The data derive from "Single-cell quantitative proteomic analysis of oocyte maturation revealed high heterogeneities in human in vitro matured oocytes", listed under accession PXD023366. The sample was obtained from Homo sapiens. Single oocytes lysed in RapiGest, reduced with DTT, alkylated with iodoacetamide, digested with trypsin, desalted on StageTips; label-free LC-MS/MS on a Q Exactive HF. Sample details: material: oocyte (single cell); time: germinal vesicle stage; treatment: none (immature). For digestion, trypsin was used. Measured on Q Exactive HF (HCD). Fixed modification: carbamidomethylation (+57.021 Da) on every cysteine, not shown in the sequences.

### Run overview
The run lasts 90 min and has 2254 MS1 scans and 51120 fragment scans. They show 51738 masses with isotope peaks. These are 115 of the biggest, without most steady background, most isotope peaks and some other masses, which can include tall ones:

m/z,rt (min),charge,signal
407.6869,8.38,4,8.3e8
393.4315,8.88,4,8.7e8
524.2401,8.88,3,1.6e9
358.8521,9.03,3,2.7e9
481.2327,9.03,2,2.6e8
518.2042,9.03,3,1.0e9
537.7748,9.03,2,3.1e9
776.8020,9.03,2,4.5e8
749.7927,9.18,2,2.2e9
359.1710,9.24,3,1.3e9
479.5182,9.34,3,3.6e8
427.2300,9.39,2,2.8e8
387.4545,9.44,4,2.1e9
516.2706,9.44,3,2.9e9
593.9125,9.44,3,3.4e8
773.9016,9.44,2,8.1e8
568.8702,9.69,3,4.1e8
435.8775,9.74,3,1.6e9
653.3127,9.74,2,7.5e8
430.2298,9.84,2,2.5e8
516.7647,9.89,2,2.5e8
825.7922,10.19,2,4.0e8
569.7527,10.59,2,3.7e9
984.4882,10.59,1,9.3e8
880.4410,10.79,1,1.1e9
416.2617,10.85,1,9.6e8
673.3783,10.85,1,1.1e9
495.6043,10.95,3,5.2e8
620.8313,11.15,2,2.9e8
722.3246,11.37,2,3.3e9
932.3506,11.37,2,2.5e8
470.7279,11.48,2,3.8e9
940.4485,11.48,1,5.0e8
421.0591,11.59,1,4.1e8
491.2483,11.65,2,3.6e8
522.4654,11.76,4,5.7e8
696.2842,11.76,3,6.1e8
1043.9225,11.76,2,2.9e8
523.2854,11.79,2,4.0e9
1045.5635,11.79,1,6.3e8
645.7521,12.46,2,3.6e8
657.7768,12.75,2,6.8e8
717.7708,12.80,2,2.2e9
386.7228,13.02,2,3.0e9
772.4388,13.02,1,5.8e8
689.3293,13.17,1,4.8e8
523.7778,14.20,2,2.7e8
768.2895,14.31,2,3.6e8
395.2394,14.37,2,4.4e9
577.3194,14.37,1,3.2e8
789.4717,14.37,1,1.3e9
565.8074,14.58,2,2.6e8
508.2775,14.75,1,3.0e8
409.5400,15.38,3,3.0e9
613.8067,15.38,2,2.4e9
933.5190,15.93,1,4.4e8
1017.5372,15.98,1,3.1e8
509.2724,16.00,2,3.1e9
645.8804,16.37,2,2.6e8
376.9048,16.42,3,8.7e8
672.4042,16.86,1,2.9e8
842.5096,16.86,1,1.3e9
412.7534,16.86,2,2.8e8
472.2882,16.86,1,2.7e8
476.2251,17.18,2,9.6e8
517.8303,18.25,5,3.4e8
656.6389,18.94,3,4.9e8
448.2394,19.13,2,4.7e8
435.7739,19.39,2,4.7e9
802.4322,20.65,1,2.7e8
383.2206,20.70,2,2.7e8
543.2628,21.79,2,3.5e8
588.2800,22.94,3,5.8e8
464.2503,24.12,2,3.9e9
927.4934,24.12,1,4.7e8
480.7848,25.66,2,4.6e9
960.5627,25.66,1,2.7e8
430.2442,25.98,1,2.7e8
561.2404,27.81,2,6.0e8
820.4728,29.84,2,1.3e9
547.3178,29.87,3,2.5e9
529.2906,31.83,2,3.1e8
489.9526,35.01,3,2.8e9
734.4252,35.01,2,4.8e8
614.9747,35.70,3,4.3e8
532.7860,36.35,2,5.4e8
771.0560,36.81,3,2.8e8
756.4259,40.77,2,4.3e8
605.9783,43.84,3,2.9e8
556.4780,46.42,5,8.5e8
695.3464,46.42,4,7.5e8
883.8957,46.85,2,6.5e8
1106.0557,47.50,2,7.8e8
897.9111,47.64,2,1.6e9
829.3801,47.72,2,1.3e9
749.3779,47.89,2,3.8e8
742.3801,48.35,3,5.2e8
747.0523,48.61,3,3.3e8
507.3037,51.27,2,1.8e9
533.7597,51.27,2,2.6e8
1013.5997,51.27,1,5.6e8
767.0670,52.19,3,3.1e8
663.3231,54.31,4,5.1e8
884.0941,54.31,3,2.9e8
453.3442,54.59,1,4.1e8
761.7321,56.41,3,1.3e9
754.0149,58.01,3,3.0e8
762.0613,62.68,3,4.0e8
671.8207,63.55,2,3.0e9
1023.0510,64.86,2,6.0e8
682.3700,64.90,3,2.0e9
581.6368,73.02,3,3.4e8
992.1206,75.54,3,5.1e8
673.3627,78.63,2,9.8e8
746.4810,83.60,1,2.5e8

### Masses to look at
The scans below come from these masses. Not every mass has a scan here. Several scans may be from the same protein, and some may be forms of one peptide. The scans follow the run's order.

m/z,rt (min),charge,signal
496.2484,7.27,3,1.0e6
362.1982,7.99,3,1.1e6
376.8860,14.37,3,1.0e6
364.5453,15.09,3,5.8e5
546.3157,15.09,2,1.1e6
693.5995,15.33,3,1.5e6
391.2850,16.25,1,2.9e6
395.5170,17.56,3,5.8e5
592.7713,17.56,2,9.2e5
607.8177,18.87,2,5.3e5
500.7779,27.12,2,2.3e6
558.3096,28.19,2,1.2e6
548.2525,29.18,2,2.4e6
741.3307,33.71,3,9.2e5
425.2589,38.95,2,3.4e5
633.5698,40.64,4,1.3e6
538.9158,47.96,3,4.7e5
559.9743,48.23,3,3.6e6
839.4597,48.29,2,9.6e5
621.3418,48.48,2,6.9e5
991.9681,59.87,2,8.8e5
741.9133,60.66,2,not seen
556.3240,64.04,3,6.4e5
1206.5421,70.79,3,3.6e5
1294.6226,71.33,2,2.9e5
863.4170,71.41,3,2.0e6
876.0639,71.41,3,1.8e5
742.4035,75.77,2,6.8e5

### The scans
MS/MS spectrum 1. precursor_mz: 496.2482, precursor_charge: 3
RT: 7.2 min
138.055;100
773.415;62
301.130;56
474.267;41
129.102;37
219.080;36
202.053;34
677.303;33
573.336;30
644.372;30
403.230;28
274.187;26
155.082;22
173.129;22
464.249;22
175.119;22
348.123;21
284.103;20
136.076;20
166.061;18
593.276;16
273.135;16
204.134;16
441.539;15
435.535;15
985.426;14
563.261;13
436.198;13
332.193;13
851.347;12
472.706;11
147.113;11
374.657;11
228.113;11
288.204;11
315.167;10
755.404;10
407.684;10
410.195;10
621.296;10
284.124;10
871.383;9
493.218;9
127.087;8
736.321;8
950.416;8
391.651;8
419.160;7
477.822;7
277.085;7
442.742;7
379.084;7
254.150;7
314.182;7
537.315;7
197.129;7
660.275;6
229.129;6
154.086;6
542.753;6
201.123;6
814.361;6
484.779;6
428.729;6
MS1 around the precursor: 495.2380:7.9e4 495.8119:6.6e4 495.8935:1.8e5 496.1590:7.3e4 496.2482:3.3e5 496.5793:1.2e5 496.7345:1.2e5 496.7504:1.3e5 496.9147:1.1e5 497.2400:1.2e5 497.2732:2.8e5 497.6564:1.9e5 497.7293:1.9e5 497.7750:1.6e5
Proposed peptide: KLSAHVDDSGSQSR
Chance of being right: 0.90
Protein: Focadhesin (FOCAD, Q5VW36)
Peak annotations: 175.119 y1+, 537.315 b5+, 621.296 y6+, 736.321 y7+, 851.347 y8+, 950.416 y9+

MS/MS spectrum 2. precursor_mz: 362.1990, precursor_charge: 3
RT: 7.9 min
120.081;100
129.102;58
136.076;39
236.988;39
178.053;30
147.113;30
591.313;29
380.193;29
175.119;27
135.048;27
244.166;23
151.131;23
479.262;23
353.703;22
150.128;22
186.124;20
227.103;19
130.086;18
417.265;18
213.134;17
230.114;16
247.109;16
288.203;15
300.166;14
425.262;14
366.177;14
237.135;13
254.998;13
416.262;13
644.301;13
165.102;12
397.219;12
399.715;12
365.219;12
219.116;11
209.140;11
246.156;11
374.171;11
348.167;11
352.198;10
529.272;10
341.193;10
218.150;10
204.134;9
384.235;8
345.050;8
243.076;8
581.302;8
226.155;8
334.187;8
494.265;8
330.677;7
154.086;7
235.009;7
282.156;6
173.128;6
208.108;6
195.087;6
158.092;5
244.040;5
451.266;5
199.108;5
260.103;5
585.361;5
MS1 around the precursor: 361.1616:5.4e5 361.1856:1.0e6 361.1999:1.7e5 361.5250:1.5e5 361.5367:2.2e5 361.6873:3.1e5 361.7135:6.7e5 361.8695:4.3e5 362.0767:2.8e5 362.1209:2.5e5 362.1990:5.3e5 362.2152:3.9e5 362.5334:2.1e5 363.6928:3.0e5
Proposed peptide: GKNPPPEFAK
Chance of being right: 0.99
Protein: Importin subunit alpha-7 (KPNA6, O60684)
Peak annotations: 120.081 imm. F, 129.102 y1-H2O+, 130.086 y1-NH3+, 147.113 y1+, 186.124 b2+, 218.150 y2+, 282.156 b3-H2O+, 300.166 b3+, 365.219 y3+, 374.171 internal-PEF, 380.193 b4-NH3+, 397.219 b4+

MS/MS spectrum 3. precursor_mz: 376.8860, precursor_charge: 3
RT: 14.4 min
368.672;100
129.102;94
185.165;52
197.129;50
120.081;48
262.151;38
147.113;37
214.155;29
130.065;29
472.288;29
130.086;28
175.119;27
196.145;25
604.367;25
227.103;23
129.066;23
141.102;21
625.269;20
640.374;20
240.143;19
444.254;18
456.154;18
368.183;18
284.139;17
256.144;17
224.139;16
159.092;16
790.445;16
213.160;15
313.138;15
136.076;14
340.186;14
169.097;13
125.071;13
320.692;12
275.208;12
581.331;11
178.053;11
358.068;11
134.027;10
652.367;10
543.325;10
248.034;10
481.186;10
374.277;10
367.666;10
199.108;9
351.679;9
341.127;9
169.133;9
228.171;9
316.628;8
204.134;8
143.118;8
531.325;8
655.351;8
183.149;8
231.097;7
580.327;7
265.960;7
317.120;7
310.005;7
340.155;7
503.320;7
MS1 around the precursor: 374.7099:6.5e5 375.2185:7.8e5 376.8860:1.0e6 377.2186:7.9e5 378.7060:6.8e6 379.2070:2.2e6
Proposed peptide: QIPWTEVKK
Chance of being right: 0.99
Protein: NACHT, LRR and PYD domains-containing protein 4 (NLRP4, Q96MN2)
Peak annotations: 129.102 y1-H2O+, 130.086 y1-NH3+, 147.113 y1+, 159.092 imm. W, 214.155 a2+, 224.139 b2-H2O+, 275.208 y2+, 374.277 y3+, 444.254 y7++, 503.320 y4+, 604.367 y5+, 790.445 y6+

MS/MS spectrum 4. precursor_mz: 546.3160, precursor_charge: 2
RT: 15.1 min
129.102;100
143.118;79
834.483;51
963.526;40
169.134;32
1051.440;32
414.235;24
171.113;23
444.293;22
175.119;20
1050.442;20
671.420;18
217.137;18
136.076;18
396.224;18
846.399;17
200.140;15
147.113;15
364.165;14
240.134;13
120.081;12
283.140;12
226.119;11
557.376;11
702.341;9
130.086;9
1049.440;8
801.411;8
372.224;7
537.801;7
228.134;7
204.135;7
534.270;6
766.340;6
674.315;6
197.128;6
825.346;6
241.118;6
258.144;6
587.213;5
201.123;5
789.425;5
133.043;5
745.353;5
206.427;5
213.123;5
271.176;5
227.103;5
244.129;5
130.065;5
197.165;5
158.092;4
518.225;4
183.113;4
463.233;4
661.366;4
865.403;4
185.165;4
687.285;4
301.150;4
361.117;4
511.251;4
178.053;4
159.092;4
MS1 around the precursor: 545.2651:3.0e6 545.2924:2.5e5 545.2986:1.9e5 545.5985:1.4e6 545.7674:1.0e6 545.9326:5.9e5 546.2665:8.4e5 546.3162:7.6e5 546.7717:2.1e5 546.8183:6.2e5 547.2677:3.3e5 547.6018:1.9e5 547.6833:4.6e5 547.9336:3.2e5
Proposed peptide: KEYNIGVLR
Chance of being right: 0.99
Protein: Ubiquitin carboxyl-terminal hydrolase 9X (USP9X, Q93008) (or a close relative)
Peak annotations: 136.076 imm. Y, 158.092 y1-NH3+, 175.119 y1+, 240.134 b2-H2O+, 241.118 b2-NH3+, 258.144 b2+, 271.176 y2-NH3+, 444.293 y4+, 518.225 b4-NH3+, 537.801 parent-NH3++, 557.376 y5+, 671.420 y6+, 834.483 y7+, 963.526 y8+

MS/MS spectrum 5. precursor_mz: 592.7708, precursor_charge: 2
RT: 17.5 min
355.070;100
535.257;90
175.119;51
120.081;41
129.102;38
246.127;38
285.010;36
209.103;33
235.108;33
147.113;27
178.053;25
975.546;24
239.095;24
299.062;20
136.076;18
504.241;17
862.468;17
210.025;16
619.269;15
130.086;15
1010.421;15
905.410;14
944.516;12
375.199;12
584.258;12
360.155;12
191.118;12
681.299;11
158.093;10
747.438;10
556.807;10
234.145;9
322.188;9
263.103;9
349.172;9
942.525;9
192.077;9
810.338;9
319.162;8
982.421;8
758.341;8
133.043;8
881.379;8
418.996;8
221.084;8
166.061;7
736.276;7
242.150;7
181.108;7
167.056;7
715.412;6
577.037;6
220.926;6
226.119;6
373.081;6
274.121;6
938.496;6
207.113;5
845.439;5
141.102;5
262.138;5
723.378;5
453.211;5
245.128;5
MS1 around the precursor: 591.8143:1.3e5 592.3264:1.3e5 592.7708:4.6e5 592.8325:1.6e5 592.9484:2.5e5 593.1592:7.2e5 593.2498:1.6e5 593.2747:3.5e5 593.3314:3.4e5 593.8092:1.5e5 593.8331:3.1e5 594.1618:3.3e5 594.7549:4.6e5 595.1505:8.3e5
Proposed peptide: DFFRDEAER
Chance of being right: 0.99
Protein: Dipeptidase 1 (DPEP1, P16444)
Peak annotations: 120.081 imm. F, 158.093 y1-NH3+, 175.119 y1+, 235.108 a2+, 263.103 b2+, 375.199 y3+, 453.211 y7-NH3++, 504.241 y4+, 535.257 y8++, 584.258 parent-NH3++, 619.269 y5+, 681.299 b5+, 758.341 y6-NH3+, 810.338 b6+, 881.379 b7+, 905.410 y7-NH3+, 982.421 a8+, 1010.421 b8+

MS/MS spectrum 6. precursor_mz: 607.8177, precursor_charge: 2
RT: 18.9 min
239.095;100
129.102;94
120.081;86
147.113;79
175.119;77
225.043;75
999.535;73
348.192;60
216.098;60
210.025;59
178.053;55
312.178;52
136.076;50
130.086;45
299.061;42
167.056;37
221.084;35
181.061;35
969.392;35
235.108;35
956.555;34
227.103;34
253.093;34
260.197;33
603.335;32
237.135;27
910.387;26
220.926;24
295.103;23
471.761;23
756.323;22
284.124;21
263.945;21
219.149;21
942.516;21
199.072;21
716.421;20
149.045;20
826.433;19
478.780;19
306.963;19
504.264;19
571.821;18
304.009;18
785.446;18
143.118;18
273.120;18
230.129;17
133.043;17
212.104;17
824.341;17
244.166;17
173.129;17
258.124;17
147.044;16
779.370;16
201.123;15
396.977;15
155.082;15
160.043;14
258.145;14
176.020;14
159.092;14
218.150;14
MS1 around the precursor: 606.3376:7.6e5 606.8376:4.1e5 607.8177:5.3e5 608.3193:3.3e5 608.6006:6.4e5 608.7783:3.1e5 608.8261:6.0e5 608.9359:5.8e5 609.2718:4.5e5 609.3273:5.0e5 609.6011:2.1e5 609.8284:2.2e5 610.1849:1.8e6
Proposed peptide: SQGPEIVEVEK
Chance of being right: 0.99
Protein: Macrophage mannose receptor 1 (MRC1, P22897)
Peak annotations: 129.102 y1-H2O+, 130.086 y1-NH3+, 147.113 y1+, 199.072 b2-NH3+, 216.098 b2+, 258.145 y2-H2O+, 273.120 b3+, 284.124 internal-GPE, 471.761 y8++, 504.264 y4+, 603.335 y5+, 716.421 y6+, 942.516 y8+, 999.535 y9+

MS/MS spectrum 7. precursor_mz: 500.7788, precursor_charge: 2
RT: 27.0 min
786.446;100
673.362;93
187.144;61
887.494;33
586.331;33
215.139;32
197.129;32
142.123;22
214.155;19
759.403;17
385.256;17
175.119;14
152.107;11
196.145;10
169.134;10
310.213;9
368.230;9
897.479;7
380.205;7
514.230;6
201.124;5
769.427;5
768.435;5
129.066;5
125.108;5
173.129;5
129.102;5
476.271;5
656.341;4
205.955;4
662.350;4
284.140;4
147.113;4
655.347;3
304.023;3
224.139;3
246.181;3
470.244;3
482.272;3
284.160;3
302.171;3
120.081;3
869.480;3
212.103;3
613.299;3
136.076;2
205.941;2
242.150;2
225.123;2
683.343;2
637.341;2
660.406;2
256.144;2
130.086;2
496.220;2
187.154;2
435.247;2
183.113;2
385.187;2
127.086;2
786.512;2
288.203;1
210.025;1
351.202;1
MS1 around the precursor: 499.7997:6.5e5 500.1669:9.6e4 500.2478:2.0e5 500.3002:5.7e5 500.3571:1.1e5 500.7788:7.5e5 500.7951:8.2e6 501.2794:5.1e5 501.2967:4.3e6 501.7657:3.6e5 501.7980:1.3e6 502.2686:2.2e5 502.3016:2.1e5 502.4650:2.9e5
Relative to scan 3, this peptide measures about 128.09 Da lighter. Shared peaks include scan 3's y1+. Moved by the same mass, divided by the ion's charge: that scan's y3+ to 246.181 (y2+ here), y5+ to 476.271 (y4+ here), y6+ to 662.350 (y5+ here), y7++ to 380.205 (y6++ here).
Proposed peptide: QIPWTEVK
Chance of being right: 0.90
Protein: NACHT, LRR and PYD domains-containing protein 4 (NLRP4, Q96MN2)
Peak annotations: 129.102 y1-H2O+, 130.086 y1-NH3+, 147.113 y1+, 214.155 a2+, 224.139 b2-H2O+, 225.123 b2-NH3+, 242.150 b2+, 246.181 y2+, 380.205 y6++, 476.271 y4+, 662.350 y5+, 759.403 y6+

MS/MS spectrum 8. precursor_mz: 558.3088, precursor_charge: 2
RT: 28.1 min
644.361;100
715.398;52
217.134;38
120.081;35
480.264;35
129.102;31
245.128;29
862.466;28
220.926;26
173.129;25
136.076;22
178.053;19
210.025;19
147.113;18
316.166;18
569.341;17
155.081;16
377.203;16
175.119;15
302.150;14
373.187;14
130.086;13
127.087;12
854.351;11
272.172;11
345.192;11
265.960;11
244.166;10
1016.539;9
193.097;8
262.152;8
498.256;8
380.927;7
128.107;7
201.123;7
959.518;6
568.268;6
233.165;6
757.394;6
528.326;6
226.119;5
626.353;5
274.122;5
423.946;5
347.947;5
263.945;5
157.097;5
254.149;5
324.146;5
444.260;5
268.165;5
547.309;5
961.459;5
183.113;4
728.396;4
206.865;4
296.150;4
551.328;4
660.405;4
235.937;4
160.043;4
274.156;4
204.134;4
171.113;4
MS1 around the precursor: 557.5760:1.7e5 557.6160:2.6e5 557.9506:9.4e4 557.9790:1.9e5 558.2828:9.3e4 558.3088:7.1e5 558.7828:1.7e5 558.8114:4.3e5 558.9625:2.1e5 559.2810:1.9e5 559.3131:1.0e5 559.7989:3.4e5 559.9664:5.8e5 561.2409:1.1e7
Proposed peptide: VGPFAPGITEK
Chance of being right: 0.99
Protein: Perilipin-3 (PLIN3, O60664)
Peak annotations: 120.081 imm. F, 127.087 internal-GP-CO, 129.102 a2+, 130.086 y1-NH3+, 147.113 y1+, 155.081 internal-GP, 157.097 b2+, 171.113 internal-GI, 217.134 internal-PF-CO, 226.119 internal-APG, 245.128 internal-PF, 254.149 b3+, 268.165 internal-PGI, 274.156 y5++, 302.150 internal-GPF, 316.166 internal-PFA, 373.187 internal-GPFA, 377.203 y3+, 480.264 y9++, 498.256 internal-PGITE, 547.309 y5+, 626.353 y6-H2O+, 644.361 y6+, 715.398 y7+, 862.466 y8+, 959.518 y9+, 1016.539 y10+

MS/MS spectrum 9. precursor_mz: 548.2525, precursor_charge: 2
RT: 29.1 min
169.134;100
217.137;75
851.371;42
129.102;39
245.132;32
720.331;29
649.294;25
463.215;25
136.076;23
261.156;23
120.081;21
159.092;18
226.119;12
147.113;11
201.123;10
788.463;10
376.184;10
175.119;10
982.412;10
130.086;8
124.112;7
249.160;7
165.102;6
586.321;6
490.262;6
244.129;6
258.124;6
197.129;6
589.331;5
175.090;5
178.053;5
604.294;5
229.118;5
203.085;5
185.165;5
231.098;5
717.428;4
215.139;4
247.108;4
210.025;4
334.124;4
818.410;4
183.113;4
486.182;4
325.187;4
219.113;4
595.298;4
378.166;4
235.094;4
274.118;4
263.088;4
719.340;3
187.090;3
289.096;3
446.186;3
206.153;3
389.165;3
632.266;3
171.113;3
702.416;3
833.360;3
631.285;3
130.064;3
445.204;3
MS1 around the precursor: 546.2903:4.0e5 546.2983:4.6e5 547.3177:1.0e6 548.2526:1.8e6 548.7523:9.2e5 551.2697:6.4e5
Proposed peptide: LMMAWSDNK
Chance of being right: 0.99
Protein: NACHT, LRR and PYD domains-containing protein 4 (NLRP4, Q96MN2)
Peak annotations: 129.102 y1-H2O+, 130.086 y1-NH3+, 147.113 y1+, 159.092 imm. W, 175.090 internal-MA-CO, 203.085 internal-MA, 217.137 a2+, 235.094 internal-MM-CO, 244.129 y2-NH3+, 245.132 b2+, 258.124 internal-AW, 261.156 y2+, 263.088 internal-MM, 274.118 internal-WS, 334.124 internal-MMA, 376.184 y3+, 389.165 internal-MAW, 445.204 y4-H2O+, 446.186 y4-NH3+, 463.215 y4+, 631.285 y5-H2O+, 632.266 y5-NH3+, 649.294 y5+, 833.360 y7-H2O+, 851.371 y7+, 982.412 y8+

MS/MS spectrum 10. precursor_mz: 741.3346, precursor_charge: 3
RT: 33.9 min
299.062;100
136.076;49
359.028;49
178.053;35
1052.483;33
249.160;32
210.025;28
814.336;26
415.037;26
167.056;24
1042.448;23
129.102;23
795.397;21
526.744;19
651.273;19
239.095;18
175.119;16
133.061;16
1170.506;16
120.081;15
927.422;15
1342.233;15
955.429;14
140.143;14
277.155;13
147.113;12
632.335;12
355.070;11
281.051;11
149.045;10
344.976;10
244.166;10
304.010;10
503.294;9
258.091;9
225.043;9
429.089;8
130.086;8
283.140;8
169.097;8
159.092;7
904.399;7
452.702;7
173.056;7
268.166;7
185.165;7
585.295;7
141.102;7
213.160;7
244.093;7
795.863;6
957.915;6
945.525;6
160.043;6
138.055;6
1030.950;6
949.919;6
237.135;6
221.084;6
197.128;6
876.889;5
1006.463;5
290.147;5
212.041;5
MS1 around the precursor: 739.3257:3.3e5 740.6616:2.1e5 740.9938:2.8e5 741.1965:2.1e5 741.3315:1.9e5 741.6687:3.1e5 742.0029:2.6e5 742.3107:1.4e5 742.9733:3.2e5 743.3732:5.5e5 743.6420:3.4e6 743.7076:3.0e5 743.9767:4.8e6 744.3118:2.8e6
Proposed peptide: YRTDDYLDQPCYETINR
Chance of being right: 0.99
Protein: Rab GDP dissociation inhibitor beta (GDI2, P50395)
Peak annotations: 136.076 imm. Y, 175.119 y1+, 503.294 y4+, 526.744 y8++, 632.335 y5+, 651.273 b5+, 795.397 y6+, 814.336 b6+, 927.422 b7+, 955.429 y7+, 1042.448 b8+, 1052.483 y8+, 1170.506 b9+

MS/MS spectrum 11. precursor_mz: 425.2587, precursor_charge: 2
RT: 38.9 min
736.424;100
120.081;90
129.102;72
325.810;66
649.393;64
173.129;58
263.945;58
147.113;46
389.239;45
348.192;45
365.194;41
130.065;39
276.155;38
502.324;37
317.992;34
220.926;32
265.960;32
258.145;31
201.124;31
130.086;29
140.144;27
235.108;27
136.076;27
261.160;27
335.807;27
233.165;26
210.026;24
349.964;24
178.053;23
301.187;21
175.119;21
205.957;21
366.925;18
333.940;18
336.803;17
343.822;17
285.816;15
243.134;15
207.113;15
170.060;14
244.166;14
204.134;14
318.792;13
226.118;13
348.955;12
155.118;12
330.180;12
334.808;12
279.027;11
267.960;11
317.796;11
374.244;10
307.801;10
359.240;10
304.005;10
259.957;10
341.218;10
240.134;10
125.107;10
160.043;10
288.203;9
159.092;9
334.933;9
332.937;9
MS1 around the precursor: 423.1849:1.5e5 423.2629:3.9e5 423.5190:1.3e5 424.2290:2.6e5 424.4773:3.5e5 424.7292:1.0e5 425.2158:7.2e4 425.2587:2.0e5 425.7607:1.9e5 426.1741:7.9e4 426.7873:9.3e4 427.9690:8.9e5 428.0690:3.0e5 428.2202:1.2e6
Proposed peptide: LSFLLEK
Chance of being right: 0.98
Protein: Cyclin-I (CCNI, Q14094)
Peak annotations: 120.081 imm. F, 129.102 y1-H2O+, 130.086 y1-NH3+, 147.113 y1+, 173.129 a2+, 201.124 b2+, 258.145 y2-H2O+, 276.155 y2+, 330.180 b3-H2O+, 348.192 b3+, 374.244 internal-FLL, 389.239 y3+, 502.324 y4+, 649.393 y5+, 736.424 y6+

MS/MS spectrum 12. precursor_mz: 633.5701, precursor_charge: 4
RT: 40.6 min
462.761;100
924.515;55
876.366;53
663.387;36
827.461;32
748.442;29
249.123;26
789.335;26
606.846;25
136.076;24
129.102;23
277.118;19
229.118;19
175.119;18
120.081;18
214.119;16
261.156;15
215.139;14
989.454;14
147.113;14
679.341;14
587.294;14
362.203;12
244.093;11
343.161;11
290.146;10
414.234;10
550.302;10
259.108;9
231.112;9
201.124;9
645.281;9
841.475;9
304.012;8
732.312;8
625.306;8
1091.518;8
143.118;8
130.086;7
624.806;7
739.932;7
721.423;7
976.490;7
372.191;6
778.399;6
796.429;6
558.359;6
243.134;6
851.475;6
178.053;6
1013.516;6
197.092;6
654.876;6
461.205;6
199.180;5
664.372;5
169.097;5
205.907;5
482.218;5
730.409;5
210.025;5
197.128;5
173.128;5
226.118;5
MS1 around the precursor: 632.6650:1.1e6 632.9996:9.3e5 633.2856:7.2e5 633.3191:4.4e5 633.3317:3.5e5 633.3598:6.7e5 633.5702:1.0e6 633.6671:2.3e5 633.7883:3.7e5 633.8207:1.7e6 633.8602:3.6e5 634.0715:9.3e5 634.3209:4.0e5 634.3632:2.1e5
Proposed peptide: VNEYDDNGEGIILFRPSHLTNK
Chance of being right: 0.99
Protein: Protein disulfide-isomerase A3 (PDIA3, P30101)
Peak annotations: 120.081 imm. F, 129.102 y1-H2O+, 130.086 y1-NH3+, 136.076 imm. Y, 147.113 y1+, 197.092 b2-NH3+, 214.119 b2+, 244.093 internal-GEG, 261.156 y2+, 343.161 b3+, 362.203 y3+, 550.302 y9++, 606.846 y10++, 654.876 y11-NH3++, 663.387 y11++, 739.932 y13-NH3++, 748.442 y13++, 796.429 y7+, 841.475 y15++, 1013.516 y18++

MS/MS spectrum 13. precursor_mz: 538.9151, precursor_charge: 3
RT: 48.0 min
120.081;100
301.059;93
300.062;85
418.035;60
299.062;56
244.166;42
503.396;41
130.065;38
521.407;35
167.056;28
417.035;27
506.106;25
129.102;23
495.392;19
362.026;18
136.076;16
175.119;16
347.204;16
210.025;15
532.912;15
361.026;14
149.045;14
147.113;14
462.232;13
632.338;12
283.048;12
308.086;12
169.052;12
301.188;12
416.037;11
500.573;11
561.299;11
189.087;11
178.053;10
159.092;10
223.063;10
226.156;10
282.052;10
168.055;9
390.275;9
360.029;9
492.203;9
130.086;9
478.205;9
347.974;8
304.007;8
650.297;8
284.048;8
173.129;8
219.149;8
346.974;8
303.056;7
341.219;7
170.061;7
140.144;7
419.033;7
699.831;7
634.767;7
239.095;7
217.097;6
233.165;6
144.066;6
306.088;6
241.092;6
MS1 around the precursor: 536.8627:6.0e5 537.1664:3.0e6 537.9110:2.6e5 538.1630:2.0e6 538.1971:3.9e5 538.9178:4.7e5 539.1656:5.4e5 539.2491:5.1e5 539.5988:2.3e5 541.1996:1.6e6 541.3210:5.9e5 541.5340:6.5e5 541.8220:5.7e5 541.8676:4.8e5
Proposed peptide: DTVATQLSEAVDATR plus a calcium ion in place of two protons (+37.947 Da), site not determined
Chance of being right: 0.40
Protein: Perilipin-3 (PLIN3, O60664), if the peptide is right
Peak annotations: 175.119 y1+, 189.087 a2+, 347.204 y3+, 462.232 y4+, 500.573 y14+++, 532.912 parent-H2O+++, 561.299 y5+, 632.338 y6+, 650.297 y12++, 699.831 y13++

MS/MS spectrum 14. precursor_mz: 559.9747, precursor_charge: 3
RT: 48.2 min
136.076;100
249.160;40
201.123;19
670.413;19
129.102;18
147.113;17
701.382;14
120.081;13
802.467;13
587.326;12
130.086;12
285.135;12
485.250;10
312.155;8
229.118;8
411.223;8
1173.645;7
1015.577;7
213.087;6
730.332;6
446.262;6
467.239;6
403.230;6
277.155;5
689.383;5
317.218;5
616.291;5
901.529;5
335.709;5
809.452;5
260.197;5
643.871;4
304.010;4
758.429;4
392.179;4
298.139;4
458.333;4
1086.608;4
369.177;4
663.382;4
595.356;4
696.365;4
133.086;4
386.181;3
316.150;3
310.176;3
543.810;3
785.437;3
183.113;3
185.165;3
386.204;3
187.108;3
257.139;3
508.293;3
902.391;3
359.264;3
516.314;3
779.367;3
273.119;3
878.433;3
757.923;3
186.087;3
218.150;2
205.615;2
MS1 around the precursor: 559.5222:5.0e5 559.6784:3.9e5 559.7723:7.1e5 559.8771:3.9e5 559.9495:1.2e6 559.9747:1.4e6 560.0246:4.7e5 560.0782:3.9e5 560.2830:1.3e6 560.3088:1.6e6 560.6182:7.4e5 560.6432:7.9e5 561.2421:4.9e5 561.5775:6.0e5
Proposed peptide: YLDLSANVLKDEGLK
Chance of being right: 0.99
Protein: NACHT, LRR and PYD domains-containing protein 4 (NLRP4, Q96MN2)
Peak annotations: 129.102 y1-H2O+, 130.086 y1-NH3+, 136.076 imm. Y, 147.113 y1+, 183.113 internal-LS-H2O, 186.087 internal-AN, 201.123 internal-LS, 229.118 internal-LD, 249.160 a2+, 260.197 y2+, 273.119 internal-SAN, 277.155 b2+, 298.139 internal-DLS-H2O, 316.150 internal-DLS, 317.218 y3+, 386.204 internal-LSAN, 392.179 b3+, 446.262 y4+, 508.293 y9++, 543.810 y10++, 587.326 y11++, 643.871 y12++, 689.383 y6+, 701.382 y13++, 757.923 y14++, 758.429 y14++ iso1, 785.437 y7-NH3+, 802.467 y7+, 901.529 y8+, 1015.577 y9+, 1086.608 y10+, 1173.645 y11+
Probable co-eluting peptide: HFTVMNYDPDVVLK, charge 3, m/z 559.95; its peaks: 285.135 b2+, 359.264 y3+, 386.181 b3+, 458.333 y4+, 485.250 b4+, 616.291 b5+, 670.413 y6+, 730.332 b6+

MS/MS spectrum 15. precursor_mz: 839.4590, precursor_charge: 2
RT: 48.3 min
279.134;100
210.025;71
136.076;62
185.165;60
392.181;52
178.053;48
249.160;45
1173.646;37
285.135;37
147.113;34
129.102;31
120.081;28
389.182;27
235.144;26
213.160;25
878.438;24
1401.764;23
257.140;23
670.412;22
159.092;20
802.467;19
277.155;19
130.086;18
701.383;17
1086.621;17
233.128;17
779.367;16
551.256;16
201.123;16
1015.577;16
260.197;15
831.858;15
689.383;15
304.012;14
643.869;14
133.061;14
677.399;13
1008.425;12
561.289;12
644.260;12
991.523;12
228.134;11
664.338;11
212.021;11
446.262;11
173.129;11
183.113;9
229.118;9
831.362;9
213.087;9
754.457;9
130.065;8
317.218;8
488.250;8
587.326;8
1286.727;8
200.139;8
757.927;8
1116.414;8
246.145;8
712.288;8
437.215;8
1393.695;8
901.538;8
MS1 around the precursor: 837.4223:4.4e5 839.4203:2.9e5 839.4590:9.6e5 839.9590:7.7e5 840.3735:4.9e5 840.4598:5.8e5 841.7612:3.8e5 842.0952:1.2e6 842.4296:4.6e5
The same neutral mass as scan 14, at another charge and at about the same time. Recurring here: scan 14's y8+, y9+, y10+, y11+, y11++, y12++, y13++ and y14++.
Proposed peptide: YLDLSANVLKDEGLK
Chance of being right: 0.99
Protein: NACHT, LRR and PYD domains-containing protein 4 (NLRP4, Q96MN2)
Peak annotations: 129.102 y1-H2O+, 130.086 y1-NH3+, 136.076 imm. Y, 147.113 y1+, 249.160 a2+, 260.197 y2+, 277.155 b2+, 317.218 y3+, 392.181 b3+, 446.262 y4+, 561.289 y5+, 587.326 y11++, 643.869 y12++, 689.383 y6+, 701.383 y13++, 757.927 y14++, 802.467 y7+, 901.538 y8+, 1015.577 y9+, 1086.621 y10+, 1173.646 y11+, 1286.727 y12+, 1401.764 y13+

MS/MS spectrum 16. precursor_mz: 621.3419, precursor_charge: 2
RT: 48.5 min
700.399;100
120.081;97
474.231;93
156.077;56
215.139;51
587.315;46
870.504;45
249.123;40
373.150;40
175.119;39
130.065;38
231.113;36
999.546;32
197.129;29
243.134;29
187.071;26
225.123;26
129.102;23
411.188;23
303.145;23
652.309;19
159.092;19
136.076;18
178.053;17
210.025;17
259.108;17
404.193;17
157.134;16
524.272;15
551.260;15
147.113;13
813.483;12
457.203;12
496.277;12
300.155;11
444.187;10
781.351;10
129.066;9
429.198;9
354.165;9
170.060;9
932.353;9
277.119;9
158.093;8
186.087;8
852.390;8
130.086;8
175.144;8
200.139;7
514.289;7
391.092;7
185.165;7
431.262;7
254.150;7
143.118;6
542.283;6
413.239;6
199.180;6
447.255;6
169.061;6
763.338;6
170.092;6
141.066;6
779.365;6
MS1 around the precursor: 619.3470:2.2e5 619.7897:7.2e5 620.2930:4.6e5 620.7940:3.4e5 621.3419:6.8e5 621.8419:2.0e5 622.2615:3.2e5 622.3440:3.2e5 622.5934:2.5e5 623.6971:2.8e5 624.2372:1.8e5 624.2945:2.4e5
Proposed peptide: ELEGILLPSDR
Chance of being right: 0.99
Protein: Protein OS-9 (OS9, Q13438)
Peak annotations: 158.093 y1-NH3+, 169.061 internal-EG-H2O, 175.119 y1+, 187.071 internal-EG, 215.139 a2+, 225.123 b2-H2O+, 243.134 b2+, 300.155 internal-LEG, 354.165 b3-H2O+, 411.188 b4-H2O+, 413.239 internal-LEGI, 429.198 b4+, 457.203 y4-NH3+, 474.231 y4+, 514.289 a5+, 524.272 b5-H2O+, 542.283 b5+, 587.315 y5+, 700.399 y6+, 813.483 y7+, 870.504 y8+, 999.546 y9+

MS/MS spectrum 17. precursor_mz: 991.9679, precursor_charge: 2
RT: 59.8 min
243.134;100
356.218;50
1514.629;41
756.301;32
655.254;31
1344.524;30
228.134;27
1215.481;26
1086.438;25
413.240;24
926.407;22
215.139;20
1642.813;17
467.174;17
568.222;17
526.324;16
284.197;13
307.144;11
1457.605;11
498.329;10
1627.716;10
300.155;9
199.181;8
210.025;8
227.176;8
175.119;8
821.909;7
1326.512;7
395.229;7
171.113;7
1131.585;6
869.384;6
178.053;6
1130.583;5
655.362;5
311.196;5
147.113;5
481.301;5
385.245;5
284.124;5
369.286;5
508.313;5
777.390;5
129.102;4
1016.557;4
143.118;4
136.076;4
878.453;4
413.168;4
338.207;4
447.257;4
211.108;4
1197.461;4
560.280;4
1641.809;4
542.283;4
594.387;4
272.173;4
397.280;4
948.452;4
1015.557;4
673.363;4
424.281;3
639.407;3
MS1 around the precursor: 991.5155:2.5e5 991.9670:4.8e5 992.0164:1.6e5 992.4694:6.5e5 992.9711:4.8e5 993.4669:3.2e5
Proposed peptide: LEILGLEECGLTSTCCK
Chance of being right: 0.99
Protein: NACHT, LRR and PYD domains-containing protein 4 (NLRP4, Q96MN2)
Peak annotations: 129.102 y1-H2O+, 143.118 internal-LG-CO, 147.113 y1+, 171.113 internal-LG, 199.181 internal-IL-CO, 215.139 a2+, 227.176 internal-IL, 243.134 b2+, 284.197 internal-ILG, 300.155 internal-GLE, 307.144 y2+, 338.207 b3-H2O+, 356.218 b3+, 397.280 internal-ILGL, 413.240 internal-EILG, 467.174 y3+, 498.329 a5+, 508.313 b5-H2O+, 526.324 b5+, 568.222 y4+, 639.407 b6+, 655.254 y5+, 756.301 y6+, 869.384 y7+, 926.407 y8+, 1086.438 y9+, 1197.461 y10-H2O+, 1215.481 y10+, 1326.512 y11-H2O+, 1344.524 y11+, 1457.605 y12+, 1514.629 y13+, 1627.716 y14+

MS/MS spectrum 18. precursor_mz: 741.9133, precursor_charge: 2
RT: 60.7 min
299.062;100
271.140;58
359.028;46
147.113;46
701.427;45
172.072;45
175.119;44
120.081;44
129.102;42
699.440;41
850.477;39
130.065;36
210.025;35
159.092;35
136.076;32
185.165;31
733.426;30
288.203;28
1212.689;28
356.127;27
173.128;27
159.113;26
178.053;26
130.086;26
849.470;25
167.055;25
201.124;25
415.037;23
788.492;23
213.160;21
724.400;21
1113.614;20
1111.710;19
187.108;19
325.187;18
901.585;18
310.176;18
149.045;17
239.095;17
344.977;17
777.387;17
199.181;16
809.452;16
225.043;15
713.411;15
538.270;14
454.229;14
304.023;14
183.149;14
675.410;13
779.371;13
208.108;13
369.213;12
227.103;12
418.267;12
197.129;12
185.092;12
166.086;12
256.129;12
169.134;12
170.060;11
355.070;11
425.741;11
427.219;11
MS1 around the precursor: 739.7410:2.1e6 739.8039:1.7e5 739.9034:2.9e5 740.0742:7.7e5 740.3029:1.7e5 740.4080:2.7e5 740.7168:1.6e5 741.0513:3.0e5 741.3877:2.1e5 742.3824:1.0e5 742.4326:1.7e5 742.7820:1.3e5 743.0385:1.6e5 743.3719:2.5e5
Proposed peptide: NGVVDADIPALLGTK
Chance of being right: 0.90
Protein: NACHT, LRR and PYD domains-containing protein 4 (NLRP4, Q96MN2)
Peak annotations: 129.102 y1-H2O+, 130.086 y1-NH3+, 147.113 y1+, 172.072 b2+, 271.140 b3+, 418.267 y4+, 699.440 y7+, 1113.614 y11+, 1212.689 y12+

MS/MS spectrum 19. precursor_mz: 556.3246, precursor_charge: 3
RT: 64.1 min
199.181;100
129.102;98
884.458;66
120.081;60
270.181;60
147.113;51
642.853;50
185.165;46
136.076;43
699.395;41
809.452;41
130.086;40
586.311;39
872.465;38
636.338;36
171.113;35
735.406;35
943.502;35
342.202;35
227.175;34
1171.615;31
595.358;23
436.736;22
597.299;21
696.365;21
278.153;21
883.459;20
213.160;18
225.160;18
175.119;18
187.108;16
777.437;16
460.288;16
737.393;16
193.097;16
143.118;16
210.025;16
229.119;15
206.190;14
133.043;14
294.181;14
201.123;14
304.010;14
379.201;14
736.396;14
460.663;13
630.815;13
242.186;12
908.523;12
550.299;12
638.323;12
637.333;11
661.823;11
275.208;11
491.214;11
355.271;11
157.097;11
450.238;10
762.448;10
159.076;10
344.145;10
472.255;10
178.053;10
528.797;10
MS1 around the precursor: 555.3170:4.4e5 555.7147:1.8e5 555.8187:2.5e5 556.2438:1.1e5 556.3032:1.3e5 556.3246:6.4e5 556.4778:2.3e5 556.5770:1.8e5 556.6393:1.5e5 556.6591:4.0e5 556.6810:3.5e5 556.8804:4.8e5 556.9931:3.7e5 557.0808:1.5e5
Proposed peptide: LGVLIDLAHVSVATMK
Chance of being right: 0.99
Protein: Dipeptidase 1 (DPEP1, P16444)
Peak annotations: 129.102 y1-H2O+, 130.086 y1-NH3+, 143.118 a2+, 147.113 y1+, 171.113 b2+, 242.186 a3+, 270.181 b3+, 278.153 y2+, 342.202 internal-LID, 379.201 y3+, 436.736 y8++, 450.238 y4+, 472.255 y9++, 528.797 y10++, 586.311 y11++, 636.338 y6+, 642.853 y12++, 699.395 y13++, 735.406 y7+, 777.437 y15++, 872.465 y8+, 943.502 y9+, 1171.615 y11+

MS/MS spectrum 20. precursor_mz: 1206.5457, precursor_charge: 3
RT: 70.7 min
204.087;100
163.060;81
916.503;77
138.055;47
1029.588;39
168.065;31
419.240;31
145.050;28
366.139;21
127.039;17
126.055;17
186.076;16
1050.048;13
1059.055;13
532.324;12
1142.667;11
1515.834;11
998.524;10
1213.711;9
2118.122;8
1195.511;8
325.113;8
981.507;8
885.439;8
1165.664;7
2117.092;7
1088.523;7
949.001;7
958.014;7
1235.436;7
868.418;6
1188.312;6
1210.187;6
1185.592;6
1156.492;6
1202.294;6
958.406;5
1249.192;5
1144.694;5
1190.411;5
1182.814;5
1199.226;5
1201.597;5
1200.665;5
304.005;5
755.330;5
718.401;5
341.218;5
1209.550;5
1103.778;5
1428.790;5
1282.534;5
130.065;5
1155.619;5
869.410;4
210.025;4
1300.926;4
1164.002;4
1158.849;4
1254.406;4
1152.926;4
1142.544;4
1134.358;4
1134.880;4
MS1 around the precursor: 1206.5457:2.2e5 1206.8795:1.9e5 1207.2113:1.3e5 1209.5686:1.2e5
Proposed peptide: unknown

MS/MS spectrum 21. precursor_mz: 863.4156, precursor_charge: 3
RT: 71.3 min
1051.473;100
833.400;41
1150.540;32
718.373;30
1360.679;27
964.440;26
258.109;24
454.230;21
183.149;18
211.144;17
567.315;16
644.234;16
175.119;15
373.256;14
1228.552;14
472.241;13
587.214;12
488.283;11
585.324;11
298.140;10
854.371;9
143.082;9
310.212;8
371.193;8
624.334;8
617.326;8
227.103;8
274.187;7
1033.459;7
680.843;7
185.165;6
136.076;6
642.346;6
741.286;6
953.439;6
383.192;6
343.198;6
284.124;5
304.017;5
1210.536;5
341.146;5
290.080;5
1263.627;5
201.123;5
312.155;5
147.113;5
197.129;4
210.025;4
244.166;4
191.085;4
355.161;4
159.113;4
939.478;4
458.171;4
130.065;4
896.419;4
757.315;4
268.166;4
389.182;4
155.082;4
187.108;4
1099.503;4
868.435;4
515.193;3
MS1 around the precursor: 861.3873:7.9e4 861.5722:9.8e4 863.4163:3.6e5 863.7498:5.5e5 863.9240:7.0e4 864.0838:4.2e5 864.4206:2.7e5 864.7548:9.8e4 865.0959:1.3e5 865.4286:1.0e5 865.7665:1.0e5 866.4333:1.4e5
Proposed peptide: AADLTLGPEACEPLVSMDTEDVVR
Chance of being right: 0.99
Protein: Zona pellucida sperm-binding protein 3 (ZP3, P21754)
Peak annotations: 143.082 b2+, 155.082 internal-GP, 159.113 internal-VS-CO, 175.119 y1+, 183.149 internal-PL-CO, 187.108 internal-VS, 211.144 internal-PL, 227.103 internal-PE, 258.109 b3+, 268.166 internal-LGP, 274.187 y2+, 284.124 internal-GPE, 290.080 internal-CE, 298.140 internal-PEA, 310.212 internal-PLV, 343.198 a4+, 355.161 internal-GPEA, 371.193 b4+, 373.256 y3+, 454.230 b5-H2O+, 458.171 internal-PEAC, 472.241 b5+, 488.283 y4+, 567.315 b6-H2O+, 585.324 b6+, 587.214 internal-PEACE, 617.326 y5+, 624.334 b7-H2O+, 642.346 b7+, 680.843 y12++, 718.373 y6+, 833.400 y7+, 868.435 b9+, 939.478 b10+, 964.440 y8+, 1033.459 y9-H2O+, 1051.473 y9+, 1099.503 b11+, 1150.540 y10+, 1210.536 b12-H2O+, 1228.552 b12+, 1263.627 y11+, 1360.679 y12+

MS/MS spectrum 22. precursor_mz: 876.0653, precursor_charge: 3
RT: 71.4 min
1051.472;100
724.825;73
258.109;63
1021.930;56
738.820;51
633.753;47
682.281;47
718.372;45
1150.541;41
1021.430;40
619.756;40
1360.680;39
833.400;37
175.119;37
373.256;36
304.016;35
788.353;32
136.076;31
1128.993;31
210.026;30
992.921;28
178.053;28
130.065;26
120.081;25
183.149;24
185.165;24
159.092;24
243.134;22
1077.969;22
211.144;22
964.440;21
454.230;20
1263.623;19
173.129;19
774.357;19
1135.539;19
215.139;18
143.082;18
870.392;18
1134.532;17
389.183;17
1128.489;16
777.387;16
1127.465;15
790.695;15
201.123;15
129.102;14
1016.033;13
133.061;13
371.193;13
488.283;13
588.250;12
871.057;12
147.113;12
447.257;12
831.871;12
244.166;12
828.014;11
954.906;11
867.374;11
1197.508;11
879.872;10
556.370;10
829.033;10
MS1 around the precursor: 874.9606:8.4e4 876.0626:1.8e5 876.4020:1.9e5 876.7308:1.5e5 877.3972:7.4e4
Against scan 21, this peptide measures about 37.95 Da heavier. Shared peaks include scan 21's y4+, y6+, y7+, y8+, y9+, y10+, y11+ and y12+.
Proposed peptide: AADLTLGPEACEPLVSMDTEDVVR with a potassium ion in place of a proton (+37.956 Da); the site is not settled
Chance of being right: 0.90
Protein: Zona pellucida sperm-binding protein 3 (ZP3, P21754)
Peak annotations: 143.082 b2+, 175.119 y1+, 258.109 b3+, 371.193 b4+, 373.256 y3+, 454.230 b5-H2O+, 488.283 y4+, 718.372 y6+, 833.400 y7+, 870.392 parent-NH3+++, 964.440 y8+, 992.921 y17++, 1021.430 y18++, 1021.930 y18++ iso1, 1051.472 y9+, 1077.969 y19++, 1128.489 y20++, 1128.993 y20++ iso1, 1150.541 y10+, 1263.623 y11+, 1360.680 y12+

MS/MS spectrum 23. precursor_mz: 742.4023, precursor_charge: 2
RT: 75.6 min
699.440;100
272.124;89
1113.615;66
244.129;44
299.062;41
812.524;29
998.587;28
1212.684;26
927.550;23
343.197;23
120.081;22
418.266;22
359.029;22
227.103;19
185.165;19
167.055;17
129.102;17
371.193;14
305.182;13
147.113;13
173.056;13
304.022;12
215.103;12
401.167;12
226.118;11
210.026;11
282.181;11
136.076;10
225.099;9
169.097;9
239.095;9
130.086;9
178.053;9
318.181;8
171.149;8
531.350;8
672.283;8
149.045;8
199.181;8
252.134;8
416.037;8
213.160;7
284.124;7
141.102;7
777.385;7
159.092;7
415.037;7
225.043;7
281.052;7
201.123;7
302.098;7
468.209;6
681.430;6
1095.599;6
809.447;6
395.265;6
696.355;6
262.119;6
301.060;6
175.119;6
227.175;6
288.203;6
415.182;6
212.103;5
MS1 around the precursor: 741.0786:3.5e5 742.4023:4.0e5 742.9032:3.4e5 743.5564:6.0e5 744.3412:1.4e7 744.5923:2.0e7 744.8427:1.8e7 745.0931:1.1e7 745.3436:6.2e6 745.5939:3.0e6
Against scan 18, this peptide measures about 0.98 Da heavier. Recurring here: that scan's y1+, y4+, y7+, y11+ and y12+. Moved by the same mass: scan 18's b2+ to 173.056, b3+ to 272.124.
Proposed peptide: N(deam)GVVDADIPALLGTK
Chance of being right: 0.98
Protein: NACHT, LRR and PYD domains-containing protein 4 (NLRP4, Q96MN2)
Peak annotations: 129.102 y1-H2O+, 130.086 y1-NH3+, 141.102 internal-PA-CO, 147.113 y1+, 169.097 internal-PA, 173.056 b2+, 199.181 internal-LL-CO, 215.103 internal-VD, 227.175 internal-LL, 244.129 a3+, 272.124 b3+, 282.181 internal-IPA, 302.098 internal-DAD, 305.182 y3+, 343.197 a4+, 371.193 b4+, 395.265 internal-IPAL, 401.167 internal-VDAD, 415.182 internal-DADI, 418.266 y4+, 468.209 b5-H2O+, 531.350 y5+, 672.283 b7+, 681.430 y7-H2O+, 699.440 y7+, 812.524 y8+, 927.550 y9+, 998.587 y10+, 1095.599 y11-H2O+, 1113.615 y11+, 1212.684 y12+

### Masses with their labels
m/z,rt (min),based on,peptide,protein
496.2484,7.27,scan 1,KLSAHVDDSGSQSR,FOCAD
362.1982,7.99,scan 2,GKNPPPEFAK,KPNA6
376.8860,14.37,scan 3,QIPWTEVKK,NLRP4
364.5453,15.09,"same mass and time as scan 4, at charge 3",KEYNIGVLR,USP9X (or a close relative)
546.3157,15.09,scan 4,KEYNIGVLR,USP9X (or a close relative)
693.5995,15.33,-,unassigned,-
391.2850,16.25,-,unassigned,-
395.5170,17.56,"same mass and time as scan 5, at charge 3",DFFRDEAER,DPEP1
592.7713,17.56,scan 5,DFFRDEAER,DPEP1
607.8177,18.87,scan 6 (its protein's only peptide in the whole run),SQGPEIVEVEK,MRC1 (rests on one peptide)
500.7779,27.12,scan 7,QIPWTEVK,NLRP4
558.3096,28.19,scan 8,VGPFAPGITEK,PLIN3
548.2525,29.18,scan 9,LMMAWSDNK,NLRP4
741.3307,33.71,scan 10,YRTDDYLDQPCYETINR,GDI2
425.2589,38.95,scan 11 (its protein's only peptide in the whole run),LSFLLEK,CCNI (rests on one peptide)
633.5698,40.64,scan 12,VNEYDDNGEGIILFRPSHLTNK,PDIA3
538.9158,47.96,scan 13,DTVATQLSEAVDATR with a calcium ion in place of two protons (+37.947 Da) (unlocalised) (only a guess),"PLIN3, if the peptide is right"
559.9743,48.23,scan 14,YLDLSANVLKDEGLK,NLRP4
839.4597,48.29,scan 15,YLDLSANVLKDEGLK,NLRP4
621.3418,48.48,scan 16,ELEGILLPSDR,OS9
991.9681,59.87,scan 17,LEILGLEECGLTSTCCK,NLRP4
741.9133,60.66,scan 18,NGVVDADIPALLGTK,NLRP4
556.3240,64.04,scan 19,LGVLIDLAHVSVATMK,DPEP1
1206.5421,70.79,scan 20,unassigned,-
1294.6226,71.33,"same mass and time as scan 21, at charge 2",AADLTLGPEACEPLVSMDTEDVVR,ZP3
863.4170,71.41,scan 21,AADLTLGPEACEPLVSMDTEDVVR,ZP3
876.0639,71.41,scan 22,AADLTLGPEACEPLVSMDTEDVVR with a potassium ion in place of a proton (+37.956 Da); the site is not settled,ZP3
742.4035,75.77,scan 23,N(deam)GVVDADIPALLGTK,NLRP4

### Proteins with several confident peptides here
- Scans 3, 7, 9, 14, 15, 17, 18 and 23: 6 peptides of NACHT, LRR and PYD domains-containing protein 4 (NLRP4, Q96MN2). These scans cover residues 41-49, 168-176, 422-436, 811-825 and 895-911 of its 994 residues.
- Scans 5 and 19: 2 peptides of Dipeptidase 1 (DPEP1, P16444). These scans cover residues 17-25 and 206-221 of its 411 residues.